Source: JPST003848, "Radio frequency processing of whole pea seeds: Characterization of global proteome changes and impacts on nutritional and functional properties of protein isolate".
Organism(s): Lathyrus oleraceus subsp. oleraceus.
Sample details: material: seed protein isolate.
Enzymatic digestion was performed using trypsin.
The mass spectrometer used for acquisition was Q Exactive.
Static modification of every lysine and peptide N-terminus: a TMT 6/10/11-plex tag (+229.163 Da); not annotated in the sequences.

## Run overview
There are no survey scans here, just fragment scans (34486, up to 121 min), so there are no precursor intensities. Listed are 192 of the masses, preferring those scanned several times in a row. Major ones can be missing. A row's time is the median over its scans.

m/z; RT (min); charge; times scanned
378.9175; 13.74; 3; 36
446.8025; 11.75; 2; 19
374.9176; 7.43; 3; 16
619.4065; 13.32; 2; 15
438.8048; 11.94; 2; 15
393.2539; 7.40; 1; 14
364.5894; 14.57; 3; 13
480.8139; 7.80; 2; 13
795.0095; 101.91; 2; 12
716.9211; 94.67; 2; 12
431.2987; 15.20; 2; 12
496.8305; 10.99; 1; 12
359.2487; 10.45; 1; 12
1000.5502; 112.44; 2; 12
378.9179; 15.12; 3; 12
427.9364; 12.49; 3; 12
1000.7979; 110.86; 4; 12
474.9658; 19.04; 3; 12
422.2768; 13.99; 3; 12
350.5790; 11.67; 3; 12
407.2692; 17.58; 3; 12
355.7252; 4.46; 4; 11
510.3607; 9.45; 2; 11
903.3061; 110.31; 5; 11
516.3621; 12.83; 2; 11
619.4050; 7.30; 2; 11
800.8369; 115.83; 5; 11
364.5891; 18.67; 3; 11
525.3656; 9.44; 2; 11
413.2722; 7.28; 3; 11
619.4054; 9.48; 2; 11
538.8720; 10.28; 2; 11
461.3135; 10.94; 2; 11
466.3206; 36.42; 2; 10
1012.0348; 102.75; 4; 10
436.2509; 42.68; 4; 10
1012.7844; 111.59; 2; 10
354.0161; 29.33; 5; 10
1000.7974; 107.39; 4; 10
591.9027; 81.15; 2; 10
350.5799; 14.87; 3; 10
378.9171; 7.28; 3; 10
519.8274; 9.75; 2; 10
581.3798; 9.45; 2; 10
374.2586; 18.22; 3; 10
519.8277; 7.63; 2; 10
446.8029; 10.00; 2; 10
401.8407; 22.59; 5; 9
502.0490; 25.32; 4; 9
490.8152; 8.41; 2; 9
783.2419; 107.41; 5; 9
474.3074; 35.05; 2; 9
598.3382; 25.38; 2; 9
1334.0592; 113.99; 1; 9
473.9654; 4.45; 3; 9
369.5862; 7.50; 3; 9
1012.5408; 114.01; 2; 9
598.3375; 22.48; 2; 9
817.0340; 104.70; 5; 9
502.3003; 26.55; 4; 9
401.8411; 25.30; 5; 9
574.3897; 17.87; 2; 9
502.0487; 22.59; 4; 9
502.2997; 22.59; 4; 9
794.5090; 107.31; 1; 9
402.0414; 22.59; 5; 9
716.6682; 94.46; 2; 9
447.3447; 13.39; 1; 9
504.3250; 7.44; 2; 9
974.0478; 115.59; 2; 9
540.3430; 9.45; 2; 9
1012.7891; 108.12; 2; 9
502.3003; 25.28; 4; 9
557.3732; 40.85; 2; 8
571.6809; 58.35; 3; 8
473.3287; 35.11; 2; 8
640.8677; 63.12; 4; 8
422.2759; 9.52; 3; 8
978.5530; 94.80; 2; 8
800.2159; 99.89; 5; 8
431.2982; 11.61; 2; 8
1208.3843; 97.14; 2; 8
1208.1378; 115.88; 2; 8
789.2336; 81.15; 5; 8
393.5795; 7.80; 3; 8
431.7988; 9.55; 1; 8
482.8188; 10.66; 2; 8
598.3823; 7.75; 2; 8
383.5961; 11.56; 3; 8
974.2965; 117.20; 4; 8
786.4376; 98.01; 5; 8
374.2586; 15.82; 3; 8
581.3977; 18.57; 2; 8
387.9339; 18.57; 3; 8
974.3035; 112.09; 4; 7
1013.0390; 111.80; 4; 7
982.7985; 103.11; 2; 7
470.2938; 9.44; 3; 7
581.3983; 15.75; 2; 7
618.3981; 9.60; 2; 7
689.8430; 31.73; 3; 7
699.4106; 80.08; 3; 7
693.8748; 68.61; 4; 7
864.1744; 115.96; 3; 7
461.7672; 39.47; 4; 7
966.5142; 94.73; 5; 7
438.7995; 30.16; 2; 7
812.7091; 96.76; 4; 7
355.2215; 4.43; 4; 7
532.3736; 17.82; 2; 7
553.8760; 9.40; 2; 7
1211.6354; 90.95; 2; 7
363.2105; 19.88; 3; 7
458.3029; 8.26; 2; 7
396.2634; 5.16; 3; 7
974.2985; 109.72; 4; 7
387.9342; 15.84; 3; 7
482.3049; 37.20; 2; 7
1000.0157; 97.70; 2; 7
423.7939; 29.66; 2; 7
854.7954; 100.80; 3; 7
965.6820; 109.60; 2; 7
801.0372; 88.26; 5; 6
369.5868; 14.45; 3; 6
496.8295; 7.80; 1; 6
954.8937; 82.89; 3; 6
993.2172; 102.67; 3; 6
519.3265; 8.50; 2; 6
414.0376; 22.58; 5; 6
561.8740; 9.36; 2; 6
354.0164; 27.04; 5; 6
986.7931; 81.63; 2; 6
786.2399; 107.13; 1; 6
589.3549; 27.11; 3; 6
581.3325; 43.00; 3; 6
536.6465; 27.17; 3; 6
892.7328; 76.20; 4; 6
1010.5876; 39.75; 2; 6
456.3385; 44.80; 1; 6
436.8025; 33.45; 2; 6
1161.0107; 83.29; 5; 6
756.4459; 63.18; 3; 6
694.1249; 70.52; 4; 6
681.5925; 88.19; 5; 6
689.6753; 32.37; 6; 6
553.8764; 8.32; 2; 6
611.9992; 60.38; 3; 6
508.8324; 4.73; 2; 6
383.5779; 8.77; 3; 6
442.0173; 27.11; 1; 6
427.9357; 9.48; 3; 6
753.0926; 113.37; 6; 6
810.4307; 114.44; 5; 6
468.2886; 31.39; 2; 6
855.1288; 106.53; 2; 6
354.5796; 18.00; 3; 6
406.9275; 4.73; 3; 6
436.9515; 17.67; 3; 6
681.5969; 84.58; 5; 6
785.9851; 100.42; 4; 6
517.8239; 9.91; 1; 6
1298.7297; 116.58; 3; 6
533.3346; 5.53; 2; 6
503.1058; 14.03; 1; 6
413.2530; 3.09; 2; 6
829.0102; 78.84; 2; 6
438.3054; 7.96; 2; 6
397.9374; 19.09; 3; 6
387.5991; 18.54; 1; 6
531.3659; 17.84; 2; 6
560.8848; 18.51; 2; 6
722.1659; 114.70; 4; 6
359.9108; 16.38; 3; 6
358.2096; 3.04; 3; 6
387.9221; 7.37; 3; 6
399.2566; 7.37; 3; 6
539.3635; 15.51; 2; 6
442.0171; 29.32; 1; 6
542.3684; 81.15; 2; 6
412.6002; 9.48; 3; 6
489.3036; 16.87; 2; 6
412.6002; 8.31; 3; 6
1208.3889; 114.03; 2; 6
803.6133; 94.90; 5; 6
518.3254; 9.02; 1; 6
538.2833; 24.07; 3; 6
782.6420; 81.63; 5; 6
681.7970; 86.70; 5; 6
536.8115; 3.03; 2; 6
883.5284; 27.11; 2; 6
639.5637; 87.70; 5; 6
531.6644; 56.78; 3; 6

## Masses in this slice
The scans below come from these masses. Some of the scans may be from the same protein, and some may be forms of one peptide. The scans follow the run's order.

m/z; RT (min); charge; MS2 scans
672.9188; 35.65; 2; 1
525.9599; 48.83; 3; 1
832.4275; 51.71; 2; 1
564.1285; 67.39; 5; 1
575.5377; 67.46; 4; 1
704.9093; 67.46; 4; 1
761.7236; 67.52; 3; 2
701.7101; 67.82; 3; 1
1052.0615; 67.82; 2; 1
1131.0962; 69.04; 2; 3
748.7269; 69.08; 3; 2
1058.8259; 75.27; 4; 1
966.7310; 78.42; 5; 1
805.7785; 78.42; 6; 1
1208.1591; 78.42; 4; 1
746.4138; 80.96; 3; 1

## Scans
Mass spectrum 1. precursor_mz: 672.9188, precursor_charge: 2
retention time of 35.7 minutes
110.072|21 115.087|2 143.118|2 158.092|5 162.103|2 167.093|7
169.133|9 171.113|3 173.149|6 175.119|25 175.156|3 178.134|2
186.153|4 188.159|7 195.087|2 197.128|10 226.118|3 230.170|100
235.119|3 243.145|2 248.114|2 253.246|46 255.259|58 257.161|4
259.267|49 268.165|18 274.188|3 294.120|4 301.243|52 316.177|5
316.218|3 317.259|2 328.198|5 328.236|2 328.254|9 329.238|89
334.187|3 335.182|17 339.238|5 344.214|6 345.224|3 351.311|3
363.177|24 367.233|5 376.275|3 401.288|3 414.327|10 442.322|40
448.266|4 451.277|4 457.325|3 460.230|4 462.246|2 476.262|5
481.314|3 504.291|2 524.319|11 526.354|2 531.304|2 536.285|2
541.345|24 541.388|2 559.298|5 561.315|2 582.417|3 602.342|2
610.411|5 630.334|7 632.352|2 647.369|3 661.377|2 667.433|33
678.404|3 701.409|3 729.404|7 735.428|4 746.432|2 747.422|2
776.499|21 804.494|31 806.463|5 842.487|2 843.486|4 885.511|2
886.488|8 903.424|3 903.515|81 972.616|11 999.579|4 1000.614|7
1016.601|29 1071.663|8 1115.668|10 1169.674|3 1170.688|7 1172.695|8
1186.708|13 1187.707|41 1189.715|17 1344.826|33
Peptide matches:
1. VIPAGHPVAVR (confidence 0.99)
Source protein: Cupin type-1 domain-containing protein (KIW84_050650, A0A9D5AEW2)
Assignments: 110.072 [immonium H], 143.118 [int(VA-CO)], 158.092 [y1-NH3], 167.093 [int(GH-CO)], 169.133 [int(PV-CO)], 171.113 [int(VA)], 175.119 [y1], 195.087 [int(GH)], 197.128 [int(PV)], 226.118 [int(PAG)], 230.170 [whole tag], 235.119 [int(HP)], 257.161 [y2-NH3], 268.165 [int(PVA)], 274.188 [y2], 301.243 [a1], 328.198 [y3-NH3], 329.238 [b1], 334.187 [int(HPV)], 345.224 [y3], 363.177 [int(PAGH)], 367.233 [int(PVAV)], 414.327 [a2], 442.322 [b2], 451.277 [b7^2], 460.230 [int(PAGHP)], 524.319 [y5-NH3], 541.345 [y5], 559.298 [int(PAGHPV)], 582.417 [a4], 610.411 [b4], 661.377 [y6-NH3], 667.433 [b5], 678.404 [y6], 735.428 [y7], 776.499 [a6], 804.494 [b6], 806.463 [y8], 886.488 [y9-NH3], 903.515 [y9], 972.616 [a8], 999.579 [y10-NH3], 1000.614 [b8], 1016.601 [y10], 1344.826 [precursor]

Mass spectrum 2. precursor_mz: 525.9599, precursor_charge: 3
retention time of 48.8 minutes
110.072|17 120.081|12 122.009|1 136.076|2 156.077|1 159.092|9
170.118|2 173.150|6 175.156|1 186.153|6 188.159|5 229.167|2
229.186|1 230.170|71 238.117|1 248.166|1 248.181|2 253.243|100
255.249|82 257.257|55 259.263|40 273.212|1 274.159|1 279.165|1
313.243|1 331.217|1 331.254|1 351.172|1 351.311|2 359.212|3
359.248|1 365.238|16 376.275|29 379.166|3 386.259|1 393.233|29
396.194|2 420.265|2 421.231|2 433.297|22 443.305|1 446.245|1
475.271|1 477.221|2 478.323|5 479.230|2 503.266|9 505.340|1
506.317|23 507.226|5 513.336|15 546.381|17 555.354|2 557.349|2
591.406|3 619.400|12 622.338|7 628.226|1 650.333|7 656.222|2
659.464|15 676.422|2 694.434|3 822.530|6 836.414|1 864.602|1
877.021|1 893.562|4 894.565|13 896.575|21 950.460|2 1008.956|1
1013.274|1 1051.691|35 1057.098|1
Peptide matches:
1. ESGFWNLHK (confidence 0.90)
Source protein: Peptidase S9 prolyl oligopeptidase catalytic domain-containing protein (KIW84_054972, A0A9D4WX24)
Assignments: 110.072 [immonium H], 120.081 [immonium F], 159.092 [immonium W], 230.170 [whole tag], 331.217 [a1], 359.212 [b1], 359.248 [y1-NH3], 376.275 [y1], 446.245 [b2], 475.271 [a3], 503.266 [b3], 513.336 [y2], 622.338 [a4], 650.333 [b4], 836.414 [b5], 950.460 [b6]

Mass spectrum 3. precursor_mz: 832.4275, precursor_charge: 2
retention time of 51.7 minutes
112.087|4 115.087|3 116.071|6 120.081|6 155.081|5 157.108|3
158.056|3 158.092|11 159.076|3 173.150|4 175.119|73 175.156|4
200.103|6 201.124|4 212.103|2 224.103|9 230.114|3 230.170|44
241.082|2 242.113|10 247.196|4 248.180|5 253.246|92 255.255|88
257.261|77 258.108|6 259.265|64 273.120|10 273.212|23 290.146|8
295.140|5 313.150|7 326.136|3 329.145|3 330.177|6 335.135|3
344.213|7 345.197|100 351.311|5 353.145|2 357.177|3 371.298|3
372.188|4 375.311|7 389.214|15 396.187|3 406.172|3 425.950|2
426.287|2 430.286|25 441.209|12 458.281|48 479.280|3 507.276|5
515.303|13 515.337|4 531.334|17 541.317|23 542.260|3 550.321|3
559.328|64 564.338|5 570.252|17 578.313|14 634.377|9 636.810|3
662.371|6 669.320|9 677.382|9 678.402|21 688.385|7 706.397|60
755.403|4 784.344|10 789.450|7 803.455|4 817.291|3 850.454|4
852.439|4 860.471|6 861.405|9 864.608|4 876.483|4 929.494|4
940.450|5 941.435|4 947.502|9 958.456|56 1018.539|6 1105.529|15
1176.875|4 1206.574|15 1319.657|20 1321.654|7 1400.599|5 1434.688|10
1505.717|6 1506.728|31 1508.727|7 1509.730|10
Peptide matches:
1. DLTFPGSAQEVDR (confidence 0.99)
Source protein: Cupin type-1 domain-containing protein (KIW84_050650, A0A9D5AEW2)
Assignments: 112.087 [immonium R-NH3], 120.081 [immonium F], 155.081 [int(PG)], 157.108 [y1-H2O], 158.092 [y1-NH3], 159.076 [int(SA)], 175.119 [y1], 200.103 [int(AQ)], 224.103 [int(PGS-H2O)], 230.114 [int(QE-CO)], 230.170 [whole tag], 242.113 [int(PGS)], 258.108 [int(QE)], 273.120 [y2-NH3], 290.146 [y2], 313.150 [int(PGSA)], 329.145 [int(AQE)], 345.197 [b1], 357.177 [int(QEV)], 372.188 [y3-NH3], 389.214 [y3], 430.286 [a2], 441.209 [int(PGSAQ)], 458.281 [b2], 531.334 [a3], 541.317 [b3-H2O], 559.328 [b3], 570.252 [int(PGSAQE)], 678.402 [a4], 688.385 [b4-H2O], 706.397 [b4], 803.455 [b5], 860.471 [b6], 861.405 [y8], 929.494 [b7-H2O], 940.450 [y9-H2O], 941.435 [y9-NH3], 947.502 [b7], 958.456 [y9], 1018.539 [b8], 1105.529 [y10], 1206.574 [y11], 1319.657 [y12]

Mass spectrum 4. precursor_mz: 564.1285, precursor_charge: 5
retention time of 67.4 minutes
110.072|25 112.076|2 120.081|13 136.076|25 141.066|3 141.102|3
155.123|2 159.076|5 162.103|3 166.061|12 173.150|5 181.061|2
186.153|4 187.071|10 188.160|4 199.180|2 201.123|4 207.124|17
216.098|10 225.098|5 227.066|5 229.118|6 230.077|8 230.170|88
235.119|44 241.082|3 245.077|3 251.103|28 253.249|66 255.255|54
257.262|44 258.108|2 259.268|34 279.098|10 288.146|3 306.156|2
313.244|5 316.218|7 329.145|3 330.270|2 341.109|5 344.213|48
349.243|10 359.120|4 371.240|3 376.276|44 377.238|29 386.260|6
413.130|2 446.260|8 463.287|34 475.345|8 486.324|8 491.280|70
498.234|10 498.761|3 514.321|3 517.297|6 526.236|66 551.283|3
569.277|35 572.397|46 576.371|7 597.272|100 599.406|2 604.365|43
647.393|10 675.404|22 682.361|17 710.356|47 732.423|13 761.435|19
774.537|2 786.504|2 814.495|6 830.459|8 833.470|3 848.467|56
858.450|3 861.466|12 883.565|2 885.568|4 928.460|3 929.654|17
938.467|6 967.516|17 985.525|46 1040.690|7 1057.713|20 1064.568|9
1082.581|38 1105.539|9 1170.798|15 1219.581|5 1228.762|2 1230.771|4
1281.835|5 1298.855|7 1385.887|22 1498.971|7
Peptide matches:
1. NFLAGEEDNVISQIQKPVK (confidence 0.99)
Source protein: Cupin type-1 domain-containing protein (KIW84_050650, A0A9D5AEW2)
Assignments: 120.081 [immonium F], 230.170 [whole tag], 258.108 [int(AGE)], 316.218 [a1], 329.145 [int(DNV)], 341.109 [int(EDN-H2O)], 344.213 [b1], 359.120 [int(EDN)], 376.276 [y1], 463.287 [a2], 475.345 [y2], 491.280 [b2], 572.397 [y3], 576.371 [a3], 599.406 [int(IQK)], 604.365 [b3], 675.404 [b4], 732.423 [b5], 833.470 [a6], 861.466 [b6], 929.654 [y4], 1040.690 [y5-NH3], 1057.713 [y5], 1105.539 [b8], 1170.798 [y6], 1219.581 [b9], 1281.835 [y7-NH3], 1298.855 [y7], 1385.887 [y8], 1498.971 [y9]

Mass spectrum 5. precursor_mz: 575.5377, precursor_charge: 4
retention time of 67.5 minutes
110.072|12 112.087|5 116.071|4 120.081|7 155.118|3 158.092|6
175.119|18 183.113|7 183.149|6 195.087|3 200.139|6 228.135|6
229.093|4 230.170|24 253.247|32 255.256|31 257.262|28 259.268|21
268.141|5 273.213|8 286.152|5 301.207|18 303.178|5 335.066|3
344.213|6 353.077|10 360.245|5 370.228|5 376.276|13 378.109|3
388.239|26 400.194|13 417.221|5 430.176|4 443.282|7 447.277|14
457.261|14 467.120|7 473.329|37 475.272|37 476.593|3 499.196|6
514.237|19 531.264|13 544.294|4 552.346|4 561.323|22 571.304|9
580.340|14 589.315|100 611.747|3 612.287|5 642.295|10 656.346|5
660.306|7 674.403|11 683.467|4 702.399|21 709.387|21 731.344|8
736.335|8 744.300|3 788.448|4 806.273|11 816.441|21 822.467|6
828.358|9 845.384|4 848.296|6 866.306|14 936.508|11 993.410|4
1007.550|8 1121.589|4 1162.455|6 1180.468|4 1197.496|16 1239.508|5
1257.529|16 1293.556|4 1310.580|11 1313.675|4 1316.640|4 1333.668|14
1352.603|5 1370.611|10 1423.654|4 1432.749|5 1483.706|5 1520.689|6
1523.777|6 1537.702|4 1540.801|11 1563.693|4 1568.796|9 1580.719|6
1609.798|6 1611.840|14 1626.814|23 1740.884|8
Peptide matches: no reliable match

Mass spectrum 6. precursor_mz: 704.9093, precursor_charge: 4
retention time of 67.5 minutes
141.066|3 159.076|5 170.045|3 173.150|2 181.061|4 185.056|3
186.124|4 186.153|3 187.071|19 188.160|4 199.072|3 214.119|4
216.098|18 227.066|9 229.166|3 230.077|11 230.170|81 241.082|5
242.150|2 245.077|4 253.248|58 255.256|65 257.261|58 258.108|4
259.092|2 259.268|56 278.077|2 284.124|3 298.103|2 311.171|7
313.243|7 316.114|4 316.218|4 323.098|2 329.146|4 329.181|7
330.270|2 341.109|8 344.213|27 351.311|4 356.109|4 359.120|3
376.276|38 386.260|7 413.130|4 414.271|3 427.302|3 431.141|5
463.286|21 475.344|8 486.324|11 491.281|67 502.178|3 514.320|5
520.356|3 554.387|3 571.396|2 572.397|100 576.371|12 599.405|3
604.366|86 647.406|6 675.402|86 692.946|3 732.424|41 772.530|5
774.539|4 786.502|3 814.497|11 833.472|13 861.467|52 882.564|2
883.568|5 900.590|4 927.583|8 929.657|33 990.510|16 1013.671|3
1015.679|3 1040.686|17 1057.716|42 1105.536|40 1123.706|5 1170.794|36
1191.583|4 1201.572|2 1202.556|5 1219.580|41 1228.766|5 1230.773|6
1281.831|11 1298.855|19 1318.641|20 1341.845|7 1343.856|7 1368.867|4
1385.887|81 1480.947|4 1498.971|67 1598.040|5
The same neutral mass as scan 4, in a different charge state and at about the same time. Shared peaks include scan 4's y2, y3, y4, y5, y6, y7, y8 and y9.
Peptide matches:
1. NFLAGEEDNVISQIQKPVK (confidence 0.99)
Source protein: Cupin type-1 domain-containing protein (KIW84_050650, A0A9D5AEW2)
Assignments: 159.076 [int(GE-CO)], 186.124 [int(NV-CO)], 187.071 [int(GE)], 214.119 [int(NV)], 216.098 [int(SQ)], 227.066 [int(ED-H2O)], 230.077 [int(DN)], 230.170 [whole tag], 241.082 [int(EE-H2O)], 242.150 [int(QI)], 245.077 [int(ED)], 258.108 [int(AGE)], 259.092 [int(EE)], 298.103 [int(GEE-H2O)], 311.171 [int(ISQ-H2O)], 316.114 [int(GEE)], 316.218 [a1], 329.146 [int(DNV)], 329.181 [int(ISQ)], 341.109 [int(EDN-H2O)], 344.213 [b1], 359.120 [int(EDN)], 376.276 [y1], 431.141 [int(GEED)], 463.286 [a2], 475.344 [y2], 486.324 [int(QK)], 491.281 [b2], 554.387 [y3-H2O], 572.397 [y3], 576.371 [a3], 599.405 [int(IQK)], 604.366 [b3], 647.406 [a4], 675.402 [b4], 732.424 [b5], 833.472 [a6], 861.467 [b6], 929.657 [y4], 990.510 [b7], 1040.686 [y5-NH3], 1057.716 [y5], 1105.536 [b8], 1170.794 [y6], 1191.583 [a9], 1201.572 [b9-H2O], 1202.556 [b9-NH3], 1219.580 [b9], 1281.831 [y7-NH3], 1298.855 [y7], 1318.641 [b10], 1368.867 [y8-NH3], 1385.887 [y8], 1498.971 [y9], 1598.040 [y10]

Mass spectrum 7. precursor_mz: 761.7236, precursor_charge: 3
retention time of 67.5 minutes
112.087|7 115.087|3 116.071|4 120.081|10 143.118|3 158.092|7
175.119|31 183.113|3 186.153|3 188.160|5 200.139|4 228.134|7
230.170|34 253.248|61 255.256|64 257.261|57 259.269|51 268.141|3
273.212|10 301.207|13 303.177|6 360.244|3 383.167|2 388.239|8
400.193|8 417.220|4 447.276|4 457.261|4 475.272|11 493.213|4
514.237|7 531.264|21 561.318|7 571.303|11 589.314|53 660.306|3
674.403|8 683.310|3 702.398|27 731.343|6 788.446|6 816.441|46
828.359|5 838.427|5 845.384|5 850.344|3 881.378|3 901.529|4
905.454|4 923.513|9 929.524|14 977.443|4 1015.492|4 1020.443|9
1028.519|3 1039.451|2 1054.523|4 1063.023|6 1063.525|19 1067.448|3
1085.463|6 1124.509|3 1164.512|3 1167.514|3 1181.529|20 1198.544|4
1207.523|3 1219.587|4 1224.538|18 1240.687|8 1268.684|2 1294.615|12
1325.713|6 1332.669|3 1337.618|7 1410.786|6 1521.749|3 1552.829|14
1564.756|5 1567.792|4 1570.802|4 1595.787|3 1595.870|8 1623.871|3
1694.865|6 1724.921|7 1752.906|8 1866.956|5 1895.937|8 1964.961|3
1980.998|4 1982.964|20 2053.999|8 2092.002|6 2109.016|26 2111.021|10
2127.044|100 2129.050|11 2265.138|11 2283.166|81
Peptide matches: unknown

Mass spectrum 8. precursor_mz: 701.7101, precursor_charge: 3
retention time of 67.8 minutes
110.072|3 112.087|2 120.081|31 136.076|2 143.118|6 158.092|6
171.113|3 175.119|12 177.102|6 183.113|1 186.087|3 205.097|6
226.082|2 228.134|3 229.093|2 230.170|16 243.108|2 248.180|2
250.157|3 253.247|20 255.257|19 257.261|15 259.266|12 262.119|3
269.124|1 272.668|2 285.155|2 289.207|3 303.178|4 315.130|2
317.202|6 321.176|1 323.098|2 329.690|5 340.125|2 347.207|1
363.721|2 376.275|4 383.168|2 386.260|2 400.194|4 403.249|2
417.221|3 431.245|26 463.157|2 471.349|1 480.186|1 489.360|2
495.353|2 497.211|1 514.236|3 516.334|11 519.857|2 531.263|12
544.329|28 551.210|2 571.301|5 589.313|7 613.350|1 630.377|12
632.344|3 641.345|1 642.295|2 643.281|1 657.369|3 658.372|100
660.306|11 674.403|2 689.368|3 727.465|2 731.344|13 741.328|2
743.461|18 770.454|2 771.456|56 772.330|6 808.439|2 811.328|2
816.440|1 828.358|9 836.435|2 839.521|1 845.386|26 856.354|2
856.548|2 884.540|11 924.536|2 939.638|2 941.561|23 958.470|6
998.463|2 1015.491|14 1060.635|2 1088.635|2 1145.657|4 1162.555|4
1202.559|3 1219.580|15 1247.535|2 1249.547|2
Peptide matches:
1. SNLNLLGFGINAENNQR (confidence 0.99)
Source protein: Cupin type-1 domain-containing protein (KIW84_050650, A0A9D5AEW2)
Assignments: 112.087 [immonium R-NH3], 120.081 [immonium F], 143.118 [int(LG-CO)], 158.092 [y1-NH3], 171.113 [int(LG)], 175.119 [y1], 177.102 [int(GF-CO)], 186.087 [int(NA)], 205.097 [int(GF)], 228.134 [int(NL)], 229.093 [int(NN)], 230.170 [whole tag], 243.108 [int(NQ)], 262.119 [int(GFG)], 285.155 [int(GIN)], 289.207 [a1], 303.178 [y2], 315.130 [int(NAE)], 317.202 [b1], 400.194 [y3-NH3], 403.249 [a2], 417.221 [y3], 431.245 [b2], 514.236 [y4-NH3], 516.334 [a3], 531.263 [y4], 544.329 [b3], 630.377 [a4], 641.345 [b4-NH3], 642.295 [y5-H2O], 643.281 [y5-NH3], 658.372 [b4], 660.306 [y5], 731.344 [y6], 743.461 [a5], 771.456 [b5], 828.358 [y7-NH3], 845.386 [y7], 856.548 [a6], 884.540 [b6], 924.536 [b7-NH3], 941.561 [b7], 958.470 [y8], 998.463 [y9-NH3], 1015.491 [y9], 1060.635 [a8], 1088.635 [b8], 1145.657 [b9], 1162.555 [y10], 1202.559 [y11-NH3], 1219.580 [y11]

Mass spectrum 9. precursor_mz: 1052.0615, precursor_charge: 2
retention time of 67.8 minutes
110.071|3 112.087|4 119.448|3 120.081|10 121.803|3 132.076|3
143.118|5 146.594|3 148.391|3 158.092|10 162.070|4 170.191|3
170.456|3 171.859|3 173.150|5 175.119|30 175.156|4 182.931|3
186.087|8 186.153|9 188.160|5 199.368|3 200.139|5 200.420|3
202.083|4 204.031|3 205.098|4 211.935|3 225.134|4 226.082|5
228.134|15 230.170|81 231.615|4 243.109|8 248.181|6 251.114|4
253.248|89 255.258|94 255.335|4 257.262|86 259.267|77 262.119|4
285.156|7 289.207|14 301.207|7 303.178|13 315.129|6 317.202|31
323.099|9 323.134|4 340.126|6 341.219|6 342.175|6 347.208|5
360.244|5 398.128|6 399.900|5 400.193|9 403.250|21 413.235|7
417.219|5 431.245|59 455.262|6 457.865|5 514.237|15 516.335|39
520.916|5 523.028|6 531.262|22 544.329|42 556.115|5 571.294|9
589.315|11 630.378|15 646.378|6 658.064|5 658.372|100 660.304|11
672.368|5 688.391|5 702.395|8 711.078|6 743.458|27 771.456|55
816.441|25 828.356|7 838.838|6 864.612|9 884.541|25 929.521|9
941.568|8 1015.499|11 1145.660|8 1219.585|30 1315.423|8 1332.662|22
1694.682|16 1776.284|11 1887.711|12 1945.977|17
The same neutral mass as scan 8, in a different charge state and at about the same time. Shared peaks include that scan's b9, y1, y2, y3, y4, y5, y9 and y11.
Peptide matches:
1. SNLNLLGFGINAENNQR (confidence 0.99)
Source protein: Cupin type-1 domain-containing protein (KIW84_050650, A0A9D5AEW2)
Assignments: 112.087 [immonium R-NH3], 120.081 [immonium F], 158.092 [y1-NH3], 175.119 [y1], 186.087 [int(NA)], 200.139 [int(NL-CO)], 205.098 [int(GF)], 228.134 [int(NL)], 230.170 [whole tag], 243.109 [int(NQ)], 262.119 [int(GFG)], 285.156 [int(GIN)], 289.207 [a1], 303.178 [y2], 315.129 [int(NAE)], 317.202 [b1], 341.219 [int(LNL)], 342.175 [int(NLN)], 400.193 [y3-NH3], 403.250 [a2], 413.235 [b2-H2O], 417.219 [y3], 431.245 [b2], 455.262 [int(NLNL)], 514.237 [y4-NH3], 516.335 [a3], 531.262 [y4], 544.329 [b3], 630.378 [a4], 658.372 [b4], 660.304 [y5], 743.458 [a5], 771.456 [b5], 828.356 [y7-NH3], 884.541 [b6], 941.568 [b7], 1015.499 [y9], 1145.660 [b9], 1219.585 [y11], 1332.662 [y12]

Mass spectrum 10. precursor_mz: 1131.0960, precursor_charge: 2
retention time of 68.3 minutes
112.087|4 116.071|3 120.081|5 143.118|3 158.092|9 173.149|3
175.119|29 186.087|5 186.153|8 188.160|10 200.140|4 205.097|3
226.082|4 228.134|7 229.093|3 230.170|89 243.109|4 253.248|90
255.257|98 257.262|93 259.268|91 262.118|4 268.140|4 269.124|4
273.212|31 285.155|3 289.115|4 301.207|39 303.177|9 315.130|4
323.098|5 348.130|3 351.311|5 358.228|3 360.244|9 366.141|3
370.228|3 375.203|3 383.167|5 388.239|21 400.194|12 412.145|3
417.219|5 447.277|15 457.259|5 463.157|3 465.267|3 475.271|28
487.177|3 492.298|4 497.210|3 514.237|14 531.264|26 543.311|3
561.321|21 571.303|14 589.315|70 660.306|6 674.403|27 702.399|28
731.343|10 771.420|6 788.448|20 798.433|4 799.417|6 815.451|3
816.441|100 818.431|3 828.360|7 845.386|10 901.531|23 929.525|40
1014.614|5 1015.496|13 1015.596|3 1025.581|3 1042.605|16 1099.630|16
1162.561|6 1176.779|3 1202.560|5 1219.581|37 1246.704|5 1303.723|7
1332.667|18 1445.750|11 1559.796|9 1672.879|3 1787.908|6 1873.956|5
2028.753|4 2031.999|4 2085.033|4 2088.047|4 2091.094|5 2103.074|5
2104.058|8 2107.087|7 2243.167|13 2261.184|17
Relative to scan 8, the neutral mass is about 158.07 Da heavier. Recurring here: scan 8's y3, y4, y5, y6, y7, y9, y10 and y11. Moved by the same mass: that scan's b1 to 475.271 (b3 here), b2 to 589.315 (b4 here), b3 to 702.399 (b5 here), b4 to 816.441 (b6 here), b5 to 929.525 (b7 here).
Peptide matches:
1. ASSNLNLLGFGINAENNQR (confidence 0.99)
Source protein: Cupin type-1 domain-containing protein (KIW84_050650, A0A9D5AEW2)
Assignments: 112.087 [immonium R-NH3], 120.081 [immonium F], 158.092 [y1-NH3], 175.119 [y1], 186.087 [int(NA)], 200.140 [int(NL-CO)], 205.097 [int(GF)], 228.134 [int(NL)], 229.093 [int(NN)], 230.170 [whole tag], 243.109 [int(NQ)], 262.118 [int(GFG)], 273.212 [a1], 285.155 [int(GIN)], 289.115 [int(SSN)], 301.207 [b1], 303.177 [y2], 315.130 [int(NAE)], 360.244 [a2], 370.228 [b2-H2O], 375.203 [int(LGFG)], 388.239 [b2], 400.194 [y3-NH3], 417.219 [y3], 447.277 [a3], 457.259 [b3-H2O], 475.271 [b3], 514.237 [y4-NH3], 531.264 [y4], 561.321 [a4], 571.303 [b4-H2O], 589.315 [b4], 660.306 [y5], 674.403 [a5], 702.399 [b5], 731.343 [y6], 788.448 [a6], 798.433 [b6-H2O], 799.417 [b6-NH3], 816.441 [b6], 828.360 [y7-NH3], 845.386 [y7], 901.531 [a7], 929.525 [b7], 1014.614 [a8], 1015.496 [y9], 1025.581 [b8-NH3], 1042.605 [b8], 1099.630 [b9], 1162.561 [y10], 1202.560 [y11-NH3], 1219.581 [y11], 1246.704 [b10], 1303.723 [b11], 1332.667 [y12], 1445.750 [y13], 1559.796 [y14], 1672.879 [y15], 1873.956 [y17], 2261.184 [precursor]

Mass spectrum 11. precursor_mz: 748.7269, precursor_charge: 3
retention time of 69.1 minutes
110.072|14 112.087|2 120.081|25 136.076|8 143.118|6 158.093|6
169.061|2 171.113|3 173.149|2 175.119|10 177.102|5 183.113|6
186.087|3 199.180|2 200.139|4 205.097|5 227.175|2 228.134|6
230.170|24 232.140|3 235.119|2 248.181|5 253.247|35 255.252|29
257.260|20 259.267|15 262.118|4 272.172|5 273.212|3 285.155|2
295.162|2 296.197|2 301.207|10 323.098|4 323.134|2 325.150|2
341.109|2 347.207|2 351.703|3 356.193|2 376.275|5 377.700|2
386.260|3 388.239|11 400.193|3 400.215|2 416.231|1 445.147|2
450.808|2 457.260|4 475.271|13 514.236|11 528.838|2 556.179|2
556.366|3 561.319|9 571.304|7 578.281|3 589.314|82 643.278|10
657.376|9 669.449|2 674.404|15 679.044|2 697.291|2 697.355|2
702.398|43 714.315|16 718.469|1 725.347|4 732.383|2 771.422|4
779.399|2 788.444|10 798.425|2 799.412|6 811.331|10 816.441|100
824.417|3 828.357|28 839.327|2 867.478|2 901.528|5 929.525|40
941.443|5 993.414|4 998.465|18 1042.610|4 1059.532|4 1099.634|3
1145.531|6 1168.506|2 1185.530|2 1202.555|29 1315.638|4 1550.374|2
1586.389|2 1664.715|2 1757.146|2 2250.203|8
Peptide matches:
1. ASSNLNLLGFGINAEN(-17.03)NQR (confidence 0.30)
2. ASSNLNLLGFGINAENN(-17.03)QR (confidence 0.30)
3. ASSNLNLLGFGINAENNQ(-17.03)R (confidence 0.15)
4. another sequence or form (confidence 0.25)
These differ only in where the modification sits.
Source protein: Cupin type-1 domain-containing protein (KIW84_050650, A0A9D5AEW2), if the peptide is right
Assignments (best match): 112.087 [immonium R-NH3], 120.081 [immonium F], 143.118 [int(LG-CO)], 158.093 [y1-NH3], 171.113 [int(LG)], 175.119 [y1], 177.102 [int(GF-CO)], 186.087 [int(NA)], 199.180 [int(LL-CO)], 200.139 [int(NL-CO)], 205.097 [int(GF)], 227.175 [int(LL)], 228.134 [int(NL)], 230.170 [whole tag], 262.118 [int(GFG)], 273.212 [a1], 285.155 [int(GIN)], 301.207 [b1], 323.098 [int(EN(-17.03)N-H2O)], 341.109 [int(EN(-17.03)N)], 356.193 [int(GINA)], 388.239 [b2], 400.193 [y3-NH3], 457.260 [b3-H2O], 475.271 [b3], 514.236 [y4], 561.319 [a4], 571.304 [b4-H2O], 589.314 [b4], 643.278 [y5], 674.404 [a5], 697.291 [y6-NH3], 702.398 [b5], 714.315 [y6], 788.444 [a6], 798.425 [b6-H2O], 799.412 [b6-NH3], 811.331 [y7-NH3], 816.441 [b6], 828.357 [y7], 901.528 [a7], 929.525 [b7], 941.443 [y8], 998.465 [y9], 1042.610 [b8], 1099.634 [b9], 1145.531 [y10], 1185.530 [y11-NH3], 1202.555 [y11], 1315.638 [y12]

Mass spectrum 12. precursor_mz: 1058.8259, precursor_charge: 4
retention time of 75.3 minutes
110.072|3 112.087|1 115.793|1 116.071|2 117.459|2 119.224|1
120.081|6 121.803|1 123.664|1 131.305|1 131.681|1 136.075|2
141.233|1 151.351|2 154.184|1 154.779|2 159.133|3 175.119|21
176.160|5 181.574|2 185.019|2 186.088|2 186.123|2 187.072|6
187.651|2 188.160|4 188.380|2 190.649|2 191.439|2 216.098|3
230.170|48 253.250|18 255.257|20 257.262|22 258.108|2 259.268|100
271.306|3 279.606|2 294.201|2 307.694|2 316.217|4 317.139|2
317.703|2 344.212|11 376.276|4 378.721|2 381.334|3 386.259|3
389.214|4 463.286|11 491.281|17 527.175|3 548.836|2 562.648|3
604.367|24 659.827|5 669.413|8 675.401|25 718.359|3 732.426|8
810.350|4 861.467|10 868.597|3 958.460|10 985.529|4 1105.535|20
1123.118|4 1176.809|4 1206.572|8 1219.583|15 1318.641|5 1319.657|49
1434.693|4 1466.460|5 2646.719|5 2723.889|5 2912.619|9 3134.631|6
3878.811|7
Against scan 6, the neutral mass is about 1415.67 Da heavier. The peaks in common include that scan's b2, b3, b4, b5, b6, b8, b9 and b10.
Peptide matches:
1. NFLAGEEDNVISQIQKPVKDLTFPGSAQEVDR (confidence 0.99)
Source protein: Cupin type-1 domain-containing protein (KIW84_050650, A0A9D5AEW2)
Assignments: 112.087 [immonium R-NH3], 120.081 [immonium F], 175.119 [y1], 187.072 [int(GE)], 216.098 [int(SQ)], 230.170 [whole tag], 258.108 [int(QE)], 316.217 [a1], 344.212 [b1], 389.214 [y3], 463.286 [a2], 491.281 [b2], 604.367 [b3], 669.413 [int(PVKD)], 675.401 [b4], 732.426 [b5], 861.467 [b6], 958.460 [y9], 985.529 [y16-H2O^2], 1105.535 [b8], 1123.118 [b16^2], 1206.572 [y11], 1219.583 [b9], 1318.641 [b10], 1319.657 [y12], 1434.693 [y13]

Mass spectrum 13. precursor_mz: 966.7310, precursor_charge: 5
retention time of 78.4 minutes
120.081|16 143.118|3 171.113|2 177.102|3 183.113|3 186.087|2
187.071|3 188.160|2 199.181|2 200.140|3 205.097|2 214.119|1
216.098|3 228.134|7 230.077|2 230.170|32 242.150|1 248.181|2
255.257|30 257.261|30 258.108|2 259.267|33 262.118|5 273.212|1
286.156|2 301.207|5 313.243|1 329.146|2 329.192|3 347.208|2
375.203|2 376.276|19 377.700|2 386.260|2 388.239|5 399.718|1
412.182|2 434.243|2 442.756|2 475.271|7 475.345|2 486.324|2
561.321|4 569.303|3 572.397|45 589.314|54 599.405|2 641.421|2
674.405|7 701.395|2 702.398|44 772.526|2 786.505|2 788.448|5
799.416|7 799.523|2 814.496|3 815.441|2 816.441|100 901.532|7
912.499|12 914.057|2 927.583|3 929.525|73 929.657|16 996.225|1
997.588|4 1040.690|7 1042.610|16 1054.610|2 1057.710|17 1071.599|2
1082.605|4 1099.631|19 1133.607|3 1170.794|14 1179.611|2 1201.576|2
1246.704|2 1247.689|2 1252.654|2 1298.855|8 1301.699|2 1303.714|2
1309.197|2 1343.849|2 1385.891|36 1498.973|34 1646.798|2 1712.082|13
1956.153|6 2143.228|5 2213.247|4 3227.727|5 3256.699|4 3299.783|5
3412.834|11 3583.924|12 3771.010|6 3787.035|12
Relative to scan 6, the neutral mass is about 2013.01 Da heavier. Shared peaks include scan 6's y2, y3, y4, y5, y6, y7, y8 and y9.
Peptide matches:
1. ASSNLNLLGFGINAENNQRNFLAGEEDNVISQIQKPVK (confidence 0.99)
Source protein: Cupin type-1 domain-containing protein (KIW84_050650, A0A9D5AEW2)
Assignments: 120.081 [immonium F], 143.118 [int(LG-CO)], 171.113 [int(LG)], 177.102 [int(GF-CO)], 186.087 [int(NA)], 187.071 [int(GE)], 200.140 [int(NL-CO)], 205.097 [int(GF)], 214.119 [int(NV)], 216.098 [int(SQ)], 228.134 [int(NL)], 230.077 [int(DN)], 230.170 [whole tag], 242.150 [int(QI)], 258.108 [int(AGE)], 262.118 [int(NF)], 273.212 [a1], 301.207 [b1], 329.146 [int(DNV)], 375.203 [int(NFL)], 376.276 [y1], 388.239 [b2], 475.271 [b3], 475.345 [y2], 486.324 [int(QK)], 561.321 [a4], 572.397 [y3], 589.314 [b4], 599.405 [int(IQK)], 641.421 [y7-NH3^2], 674.405 [a5], 702.398 [b5], 788.448 [a6], 799.416 [b6-NH3], 799.523 [y10^2], 816.441 [b6], 901.532 [a7], 912.499 [b7-NH3], 914.057 [y12^2], 929.525 [b7], 929.657 [y4], 1040.690 [y5-NH3], 1042.610 [b8], 1057.710 [y5], 1082.605 [b9-NH3], 1099.631 [b9], 1170.794 [y6], 1246.704 [b10], 1252.654 [b21^2], 1298.855 [y7], 1303.714 [b11], 1309.197 [b22^2], 1385.891 [y8], 1498.973 [y9], 1712.082 [y11], 1956.153 [y13], 2213.247 [y16], 3299.783 [y25], 3583.924 [y28], 3771.010 [y30-NH3]

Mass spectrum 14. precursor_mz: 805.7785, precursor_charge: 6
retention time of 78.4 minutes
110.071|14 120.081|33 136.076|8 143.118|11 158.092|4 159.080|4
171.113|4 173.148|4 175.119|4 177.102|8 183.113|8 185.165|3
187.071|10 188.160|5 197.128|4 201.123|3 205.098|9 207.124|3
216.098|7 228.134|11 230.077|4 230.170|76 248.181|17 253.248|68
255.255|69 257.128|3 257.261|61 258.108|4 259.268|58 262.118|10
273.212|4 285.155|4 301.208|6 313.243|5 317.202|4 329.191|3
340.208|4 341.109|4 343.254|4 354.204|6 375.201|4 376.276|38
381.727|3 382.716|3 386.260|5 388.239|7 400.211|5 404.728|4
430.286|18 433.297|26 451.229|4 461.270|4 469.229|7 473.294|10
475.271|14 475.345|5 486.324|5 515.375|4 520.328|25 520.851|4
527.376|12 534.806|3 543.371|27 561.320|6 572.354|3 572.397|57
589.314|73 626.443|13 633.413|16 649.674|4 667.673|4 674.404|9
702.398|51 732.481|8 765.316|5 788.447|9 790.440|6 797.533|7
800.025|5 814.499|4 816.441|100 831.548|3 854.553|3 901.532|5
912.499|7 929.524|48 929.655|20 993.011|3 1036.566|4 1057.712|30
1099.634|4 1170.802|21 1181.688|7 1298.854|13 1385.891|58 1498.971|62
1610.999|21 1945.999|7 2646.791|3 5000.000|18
The same neutral mass as scan 13, at another charge and at about the same time. Recurring here: scan 13's y2, y3, y4, y5, y6, y7, y8 and y9.
Peptide matches:
1. ASSNLNLLGFGINAENNQRNFLAGEEDNVISQIQKPVK (confidence 0.90)
Source protein: Cupin type-1 domain-containing protein (KIW84_050650, A0A9D5AEW2)
Assignments: 120.081 [immonium F], 143.118 [int(LG-CO)], 171.113 [int(LG)], 177.102 [int(GF-CO)], 183.113 [int(IS-H2O)], 187.071 [int(GE)], 197.128 [int(PV)], 201.123 [int(IS)], 205.098 [int(GF)], 216.098 [int(SQ)], 228.134 [int(NL)], 230.077 [int(DN)], 230.170 [whole tag], 258.108 [int(AGE)], 262.118 [int(NF)], 273.212 [a1], 285.155 [int(GIN)], 301.208 [b1], 375.201 [int(NFL)], 376.276 [y1], 388.239 [b2], 475.271 [b3], 475.345 [y2], 486.324 [int(QK)], 520.851 [y5-NH3^2], 561.320 [a4], 572.397 [y3], 589.314 [b4], 674.404 [a5], 702.398 [b5], 788.447 [a6], 816.441 [b6], 901.532 [a7], 912.499 [b7-NH3], 929.524 [b7], 929.655 [y4], 1057.712 [y5], 1099.634 [b9], 1170.802 [y6], 1298.854 [y7], 1385.891 [y8], 1498.971 [y9]

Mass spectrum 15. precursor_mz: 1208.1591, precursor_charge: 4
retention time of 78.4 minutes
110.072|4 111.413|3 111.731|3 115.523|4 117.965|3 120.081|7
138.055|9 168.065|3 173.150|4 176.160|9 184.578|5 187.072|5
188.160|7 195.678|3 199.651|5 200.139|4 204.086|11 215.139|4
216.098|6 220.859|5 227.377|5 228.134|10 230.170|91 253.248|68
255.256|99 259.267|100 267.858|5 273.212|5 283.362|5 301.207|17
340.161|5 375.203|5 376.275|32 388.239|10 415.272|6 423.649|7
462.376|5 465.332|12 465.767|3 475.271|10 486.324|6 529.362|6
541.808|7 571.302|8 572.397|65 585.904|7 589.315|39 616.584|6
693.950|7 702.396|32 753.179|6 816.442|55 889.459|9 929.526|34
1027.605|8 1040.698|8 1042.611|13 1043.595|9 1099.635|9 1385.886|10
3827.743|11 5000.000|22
The same neutral mass as scan 13, in a different charge state and at about the same time. Shared peaks include scan 13's b5, b6, b7, b8, b9, y1, y3 and y8.
Peptide matches:
1. ASSNLNLLGFGINAENNQRNFLAGEEDNVISQIQKPVK (confidence 0.90)
Source protein: Cupin type-1 domain-containing protein (KIW84_050650, A0A9D5AEW2)
Assignments: 120.081 [immonium F], 230.170 [whole tag], 273.212 [a1], 301.207 [b1], 375.203 [int(NFL)], 376.275 [y1], 388.239 [b2], 465.332 [y4^2], 475.271 [b3], 529.362 [y5^2], 571.302 [b4-H2O], 572.397 [y3], 585.904 [y6^2], 589.315 [b4], 702.396 [b5], 816.442 [b6], 929.526 [b7], 1040.698 [y5-NH3], 1042.611 [b8], 1099.635 [b9], 1385.886 [y8]

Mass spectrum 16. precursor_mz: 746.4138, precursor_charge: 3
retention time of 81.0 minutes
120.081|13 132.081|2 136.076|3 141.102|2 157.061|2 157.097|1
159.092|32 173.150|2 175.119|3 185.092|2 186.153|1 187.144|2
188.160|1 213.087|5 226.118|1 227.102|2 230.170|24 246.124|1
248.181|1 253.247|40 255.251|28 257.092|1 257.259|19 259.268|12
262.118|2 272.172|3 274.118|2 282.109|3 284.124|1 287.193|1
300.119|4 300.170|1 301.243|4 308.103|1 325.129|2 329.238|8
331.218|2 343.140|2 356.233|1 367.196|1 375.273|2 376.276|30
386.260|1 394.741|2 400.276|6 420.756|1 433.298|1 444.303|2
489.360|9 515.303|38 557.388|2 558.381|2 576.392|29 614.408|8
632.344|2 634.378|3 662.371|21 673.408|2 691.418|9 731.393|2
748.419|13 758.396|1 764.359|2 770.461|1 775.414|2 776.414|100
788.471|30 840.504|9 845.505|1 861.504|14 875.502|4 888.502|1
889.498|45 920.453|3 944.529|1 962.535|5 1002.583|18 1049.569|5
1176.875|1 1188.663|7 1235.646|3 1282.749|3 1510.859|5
Peptide matches:
1. VADFNIIWSSSPDSLK (confidence 0.99)
Source protein: Peptidase S9 prolyl oligopeptidase catalytic domain-containing protein (KIW84_054972, A0A9D4WX24)
Assignments: 120.081 [immonium F], 157.097 [int(SP-CO)], 159.092 [immonium W], 185.092 [int(SP)], 213.087 [int(PD)], 230.170 [whole tag], 246.124 [int(WS-CO)], 262.118 [int(FN)], 274.118 [int(WS)], 282.109 [int(SPD-H2O)], 300.119 [int(SPD)], 300.170 [int(IW)], 301.243 [a1], 329.238 [b1], 376.276 [y1], 394.741 [y5^2], 400.276 [b2], 489.360 [y2], 515.303 [b3], 558.381 [y3-H2O], 576.392 [y3], 634.378 [a4], 662.371 [b4], 673.408 [y4-H2O], 691.418 [y4], 748.419 [a5], 770.461 [y5-H2O], 776.414 [b5], 788.471 [y5], 861.504 [a6], 875.502 [y6], 889.498 [b6], 944.529 [y7-H2O], 962.535 [y7], 1002.583 [b7], 1049.569 [y8], 1188.663 [b8], 1235.646 [y9]

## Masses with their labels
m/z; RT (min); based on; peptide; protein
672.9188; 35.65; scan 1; VIPAGHPVAVR; Cupin type-1 domain-containing protein (A0A9D5AEW2)
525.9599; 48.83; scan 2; ESGFWNLHK; Peptidase S9 prolyl oligopeptidase catalytic domain-containing protein (A0A9D4WX24)
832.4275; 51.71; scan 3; DLTFPGSAQEVDR; Cupin type-1 domain-containing protein (A0A9D5AEW2)
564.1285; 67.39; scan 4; NFLAGEEDNVISQIQKPVK; Cupin type-1 domain-containing protein (A0A9D5AEW2)
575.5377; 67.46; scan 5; unknown; -
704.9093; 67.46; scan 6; NFLAGEEDNVISQIQKPVK; Cupin type-1 domain-containing protein (A0A9D5AEW2)
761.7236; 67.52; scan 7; unknown; -
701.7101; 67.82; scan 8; SNLNLLGFGINAENNQR; Cupin type-1 domain-containing protein (A0A9D5AEW2)
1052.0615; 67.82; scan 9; SNLNLLGFGINAENNQR; Cupin type-1 domain-containing protein (A0A9D5AEW2)
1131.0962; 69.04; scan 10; ASSNLNLLGFGINAENNQR; Cupin type-1 domain-containing protein (A0A9D5AEW2)
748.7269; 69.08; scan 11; ASSNLNLLGFGINAEN(-17.03)NQR (only a guess); Cupin type-1 domain-containing protein (A0A9D5AEW2), if the peptide is right
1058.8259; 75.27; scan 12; NFLAGEEDNVISQIQKPVKDLTFPGSAQEVDR; Cupin type-1 domain-containing protein (A0A9D5AEW2)
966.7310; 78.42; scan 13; ASSNLNLLGFGINAENNQRNFLAGEEDNVISQIQKPVK; Cupin type-1 domain-containing protein (A0A9D5AEW2)
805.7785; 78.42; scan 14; ASSNLNLLGFGINAENNQRNFLAGEEDNVISQIQKPVK; Cupin type-1 domain-containing protein (A0A9D5AEW2)
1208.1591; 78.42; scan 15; ASSNLNLLGFGINAENNQRNFLAGEEDNVISQIQKPVK; Cupin type-1 domain-containing protein (A0A9D5AEW2)
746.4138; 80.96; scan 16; VADFNIIWSSSPDSLK; Peptidase S9 prolyl oligopeptidase catalytic domain-containing protein (A0A9D4WX24)

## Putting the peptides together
- Scans 1, 3, 4, 6, 8, 9, 10, 12, 13, 14 and 15: 7 peptides of Cupin type-1 domain-containing protein (KIW84_050650, A0A9D5AEW2). These scans cover residues 366-427 of its 463 residues. Scan 11 may belong here too.
- Scans 2 and 16: 2 peptides of Peptidase S9 prolyl oligopeptidase catalytic domain-containing protein (KIW84_054972, A0A9D4WX24). These scans cover residues 330-338 and 448-463 of its 743 residues.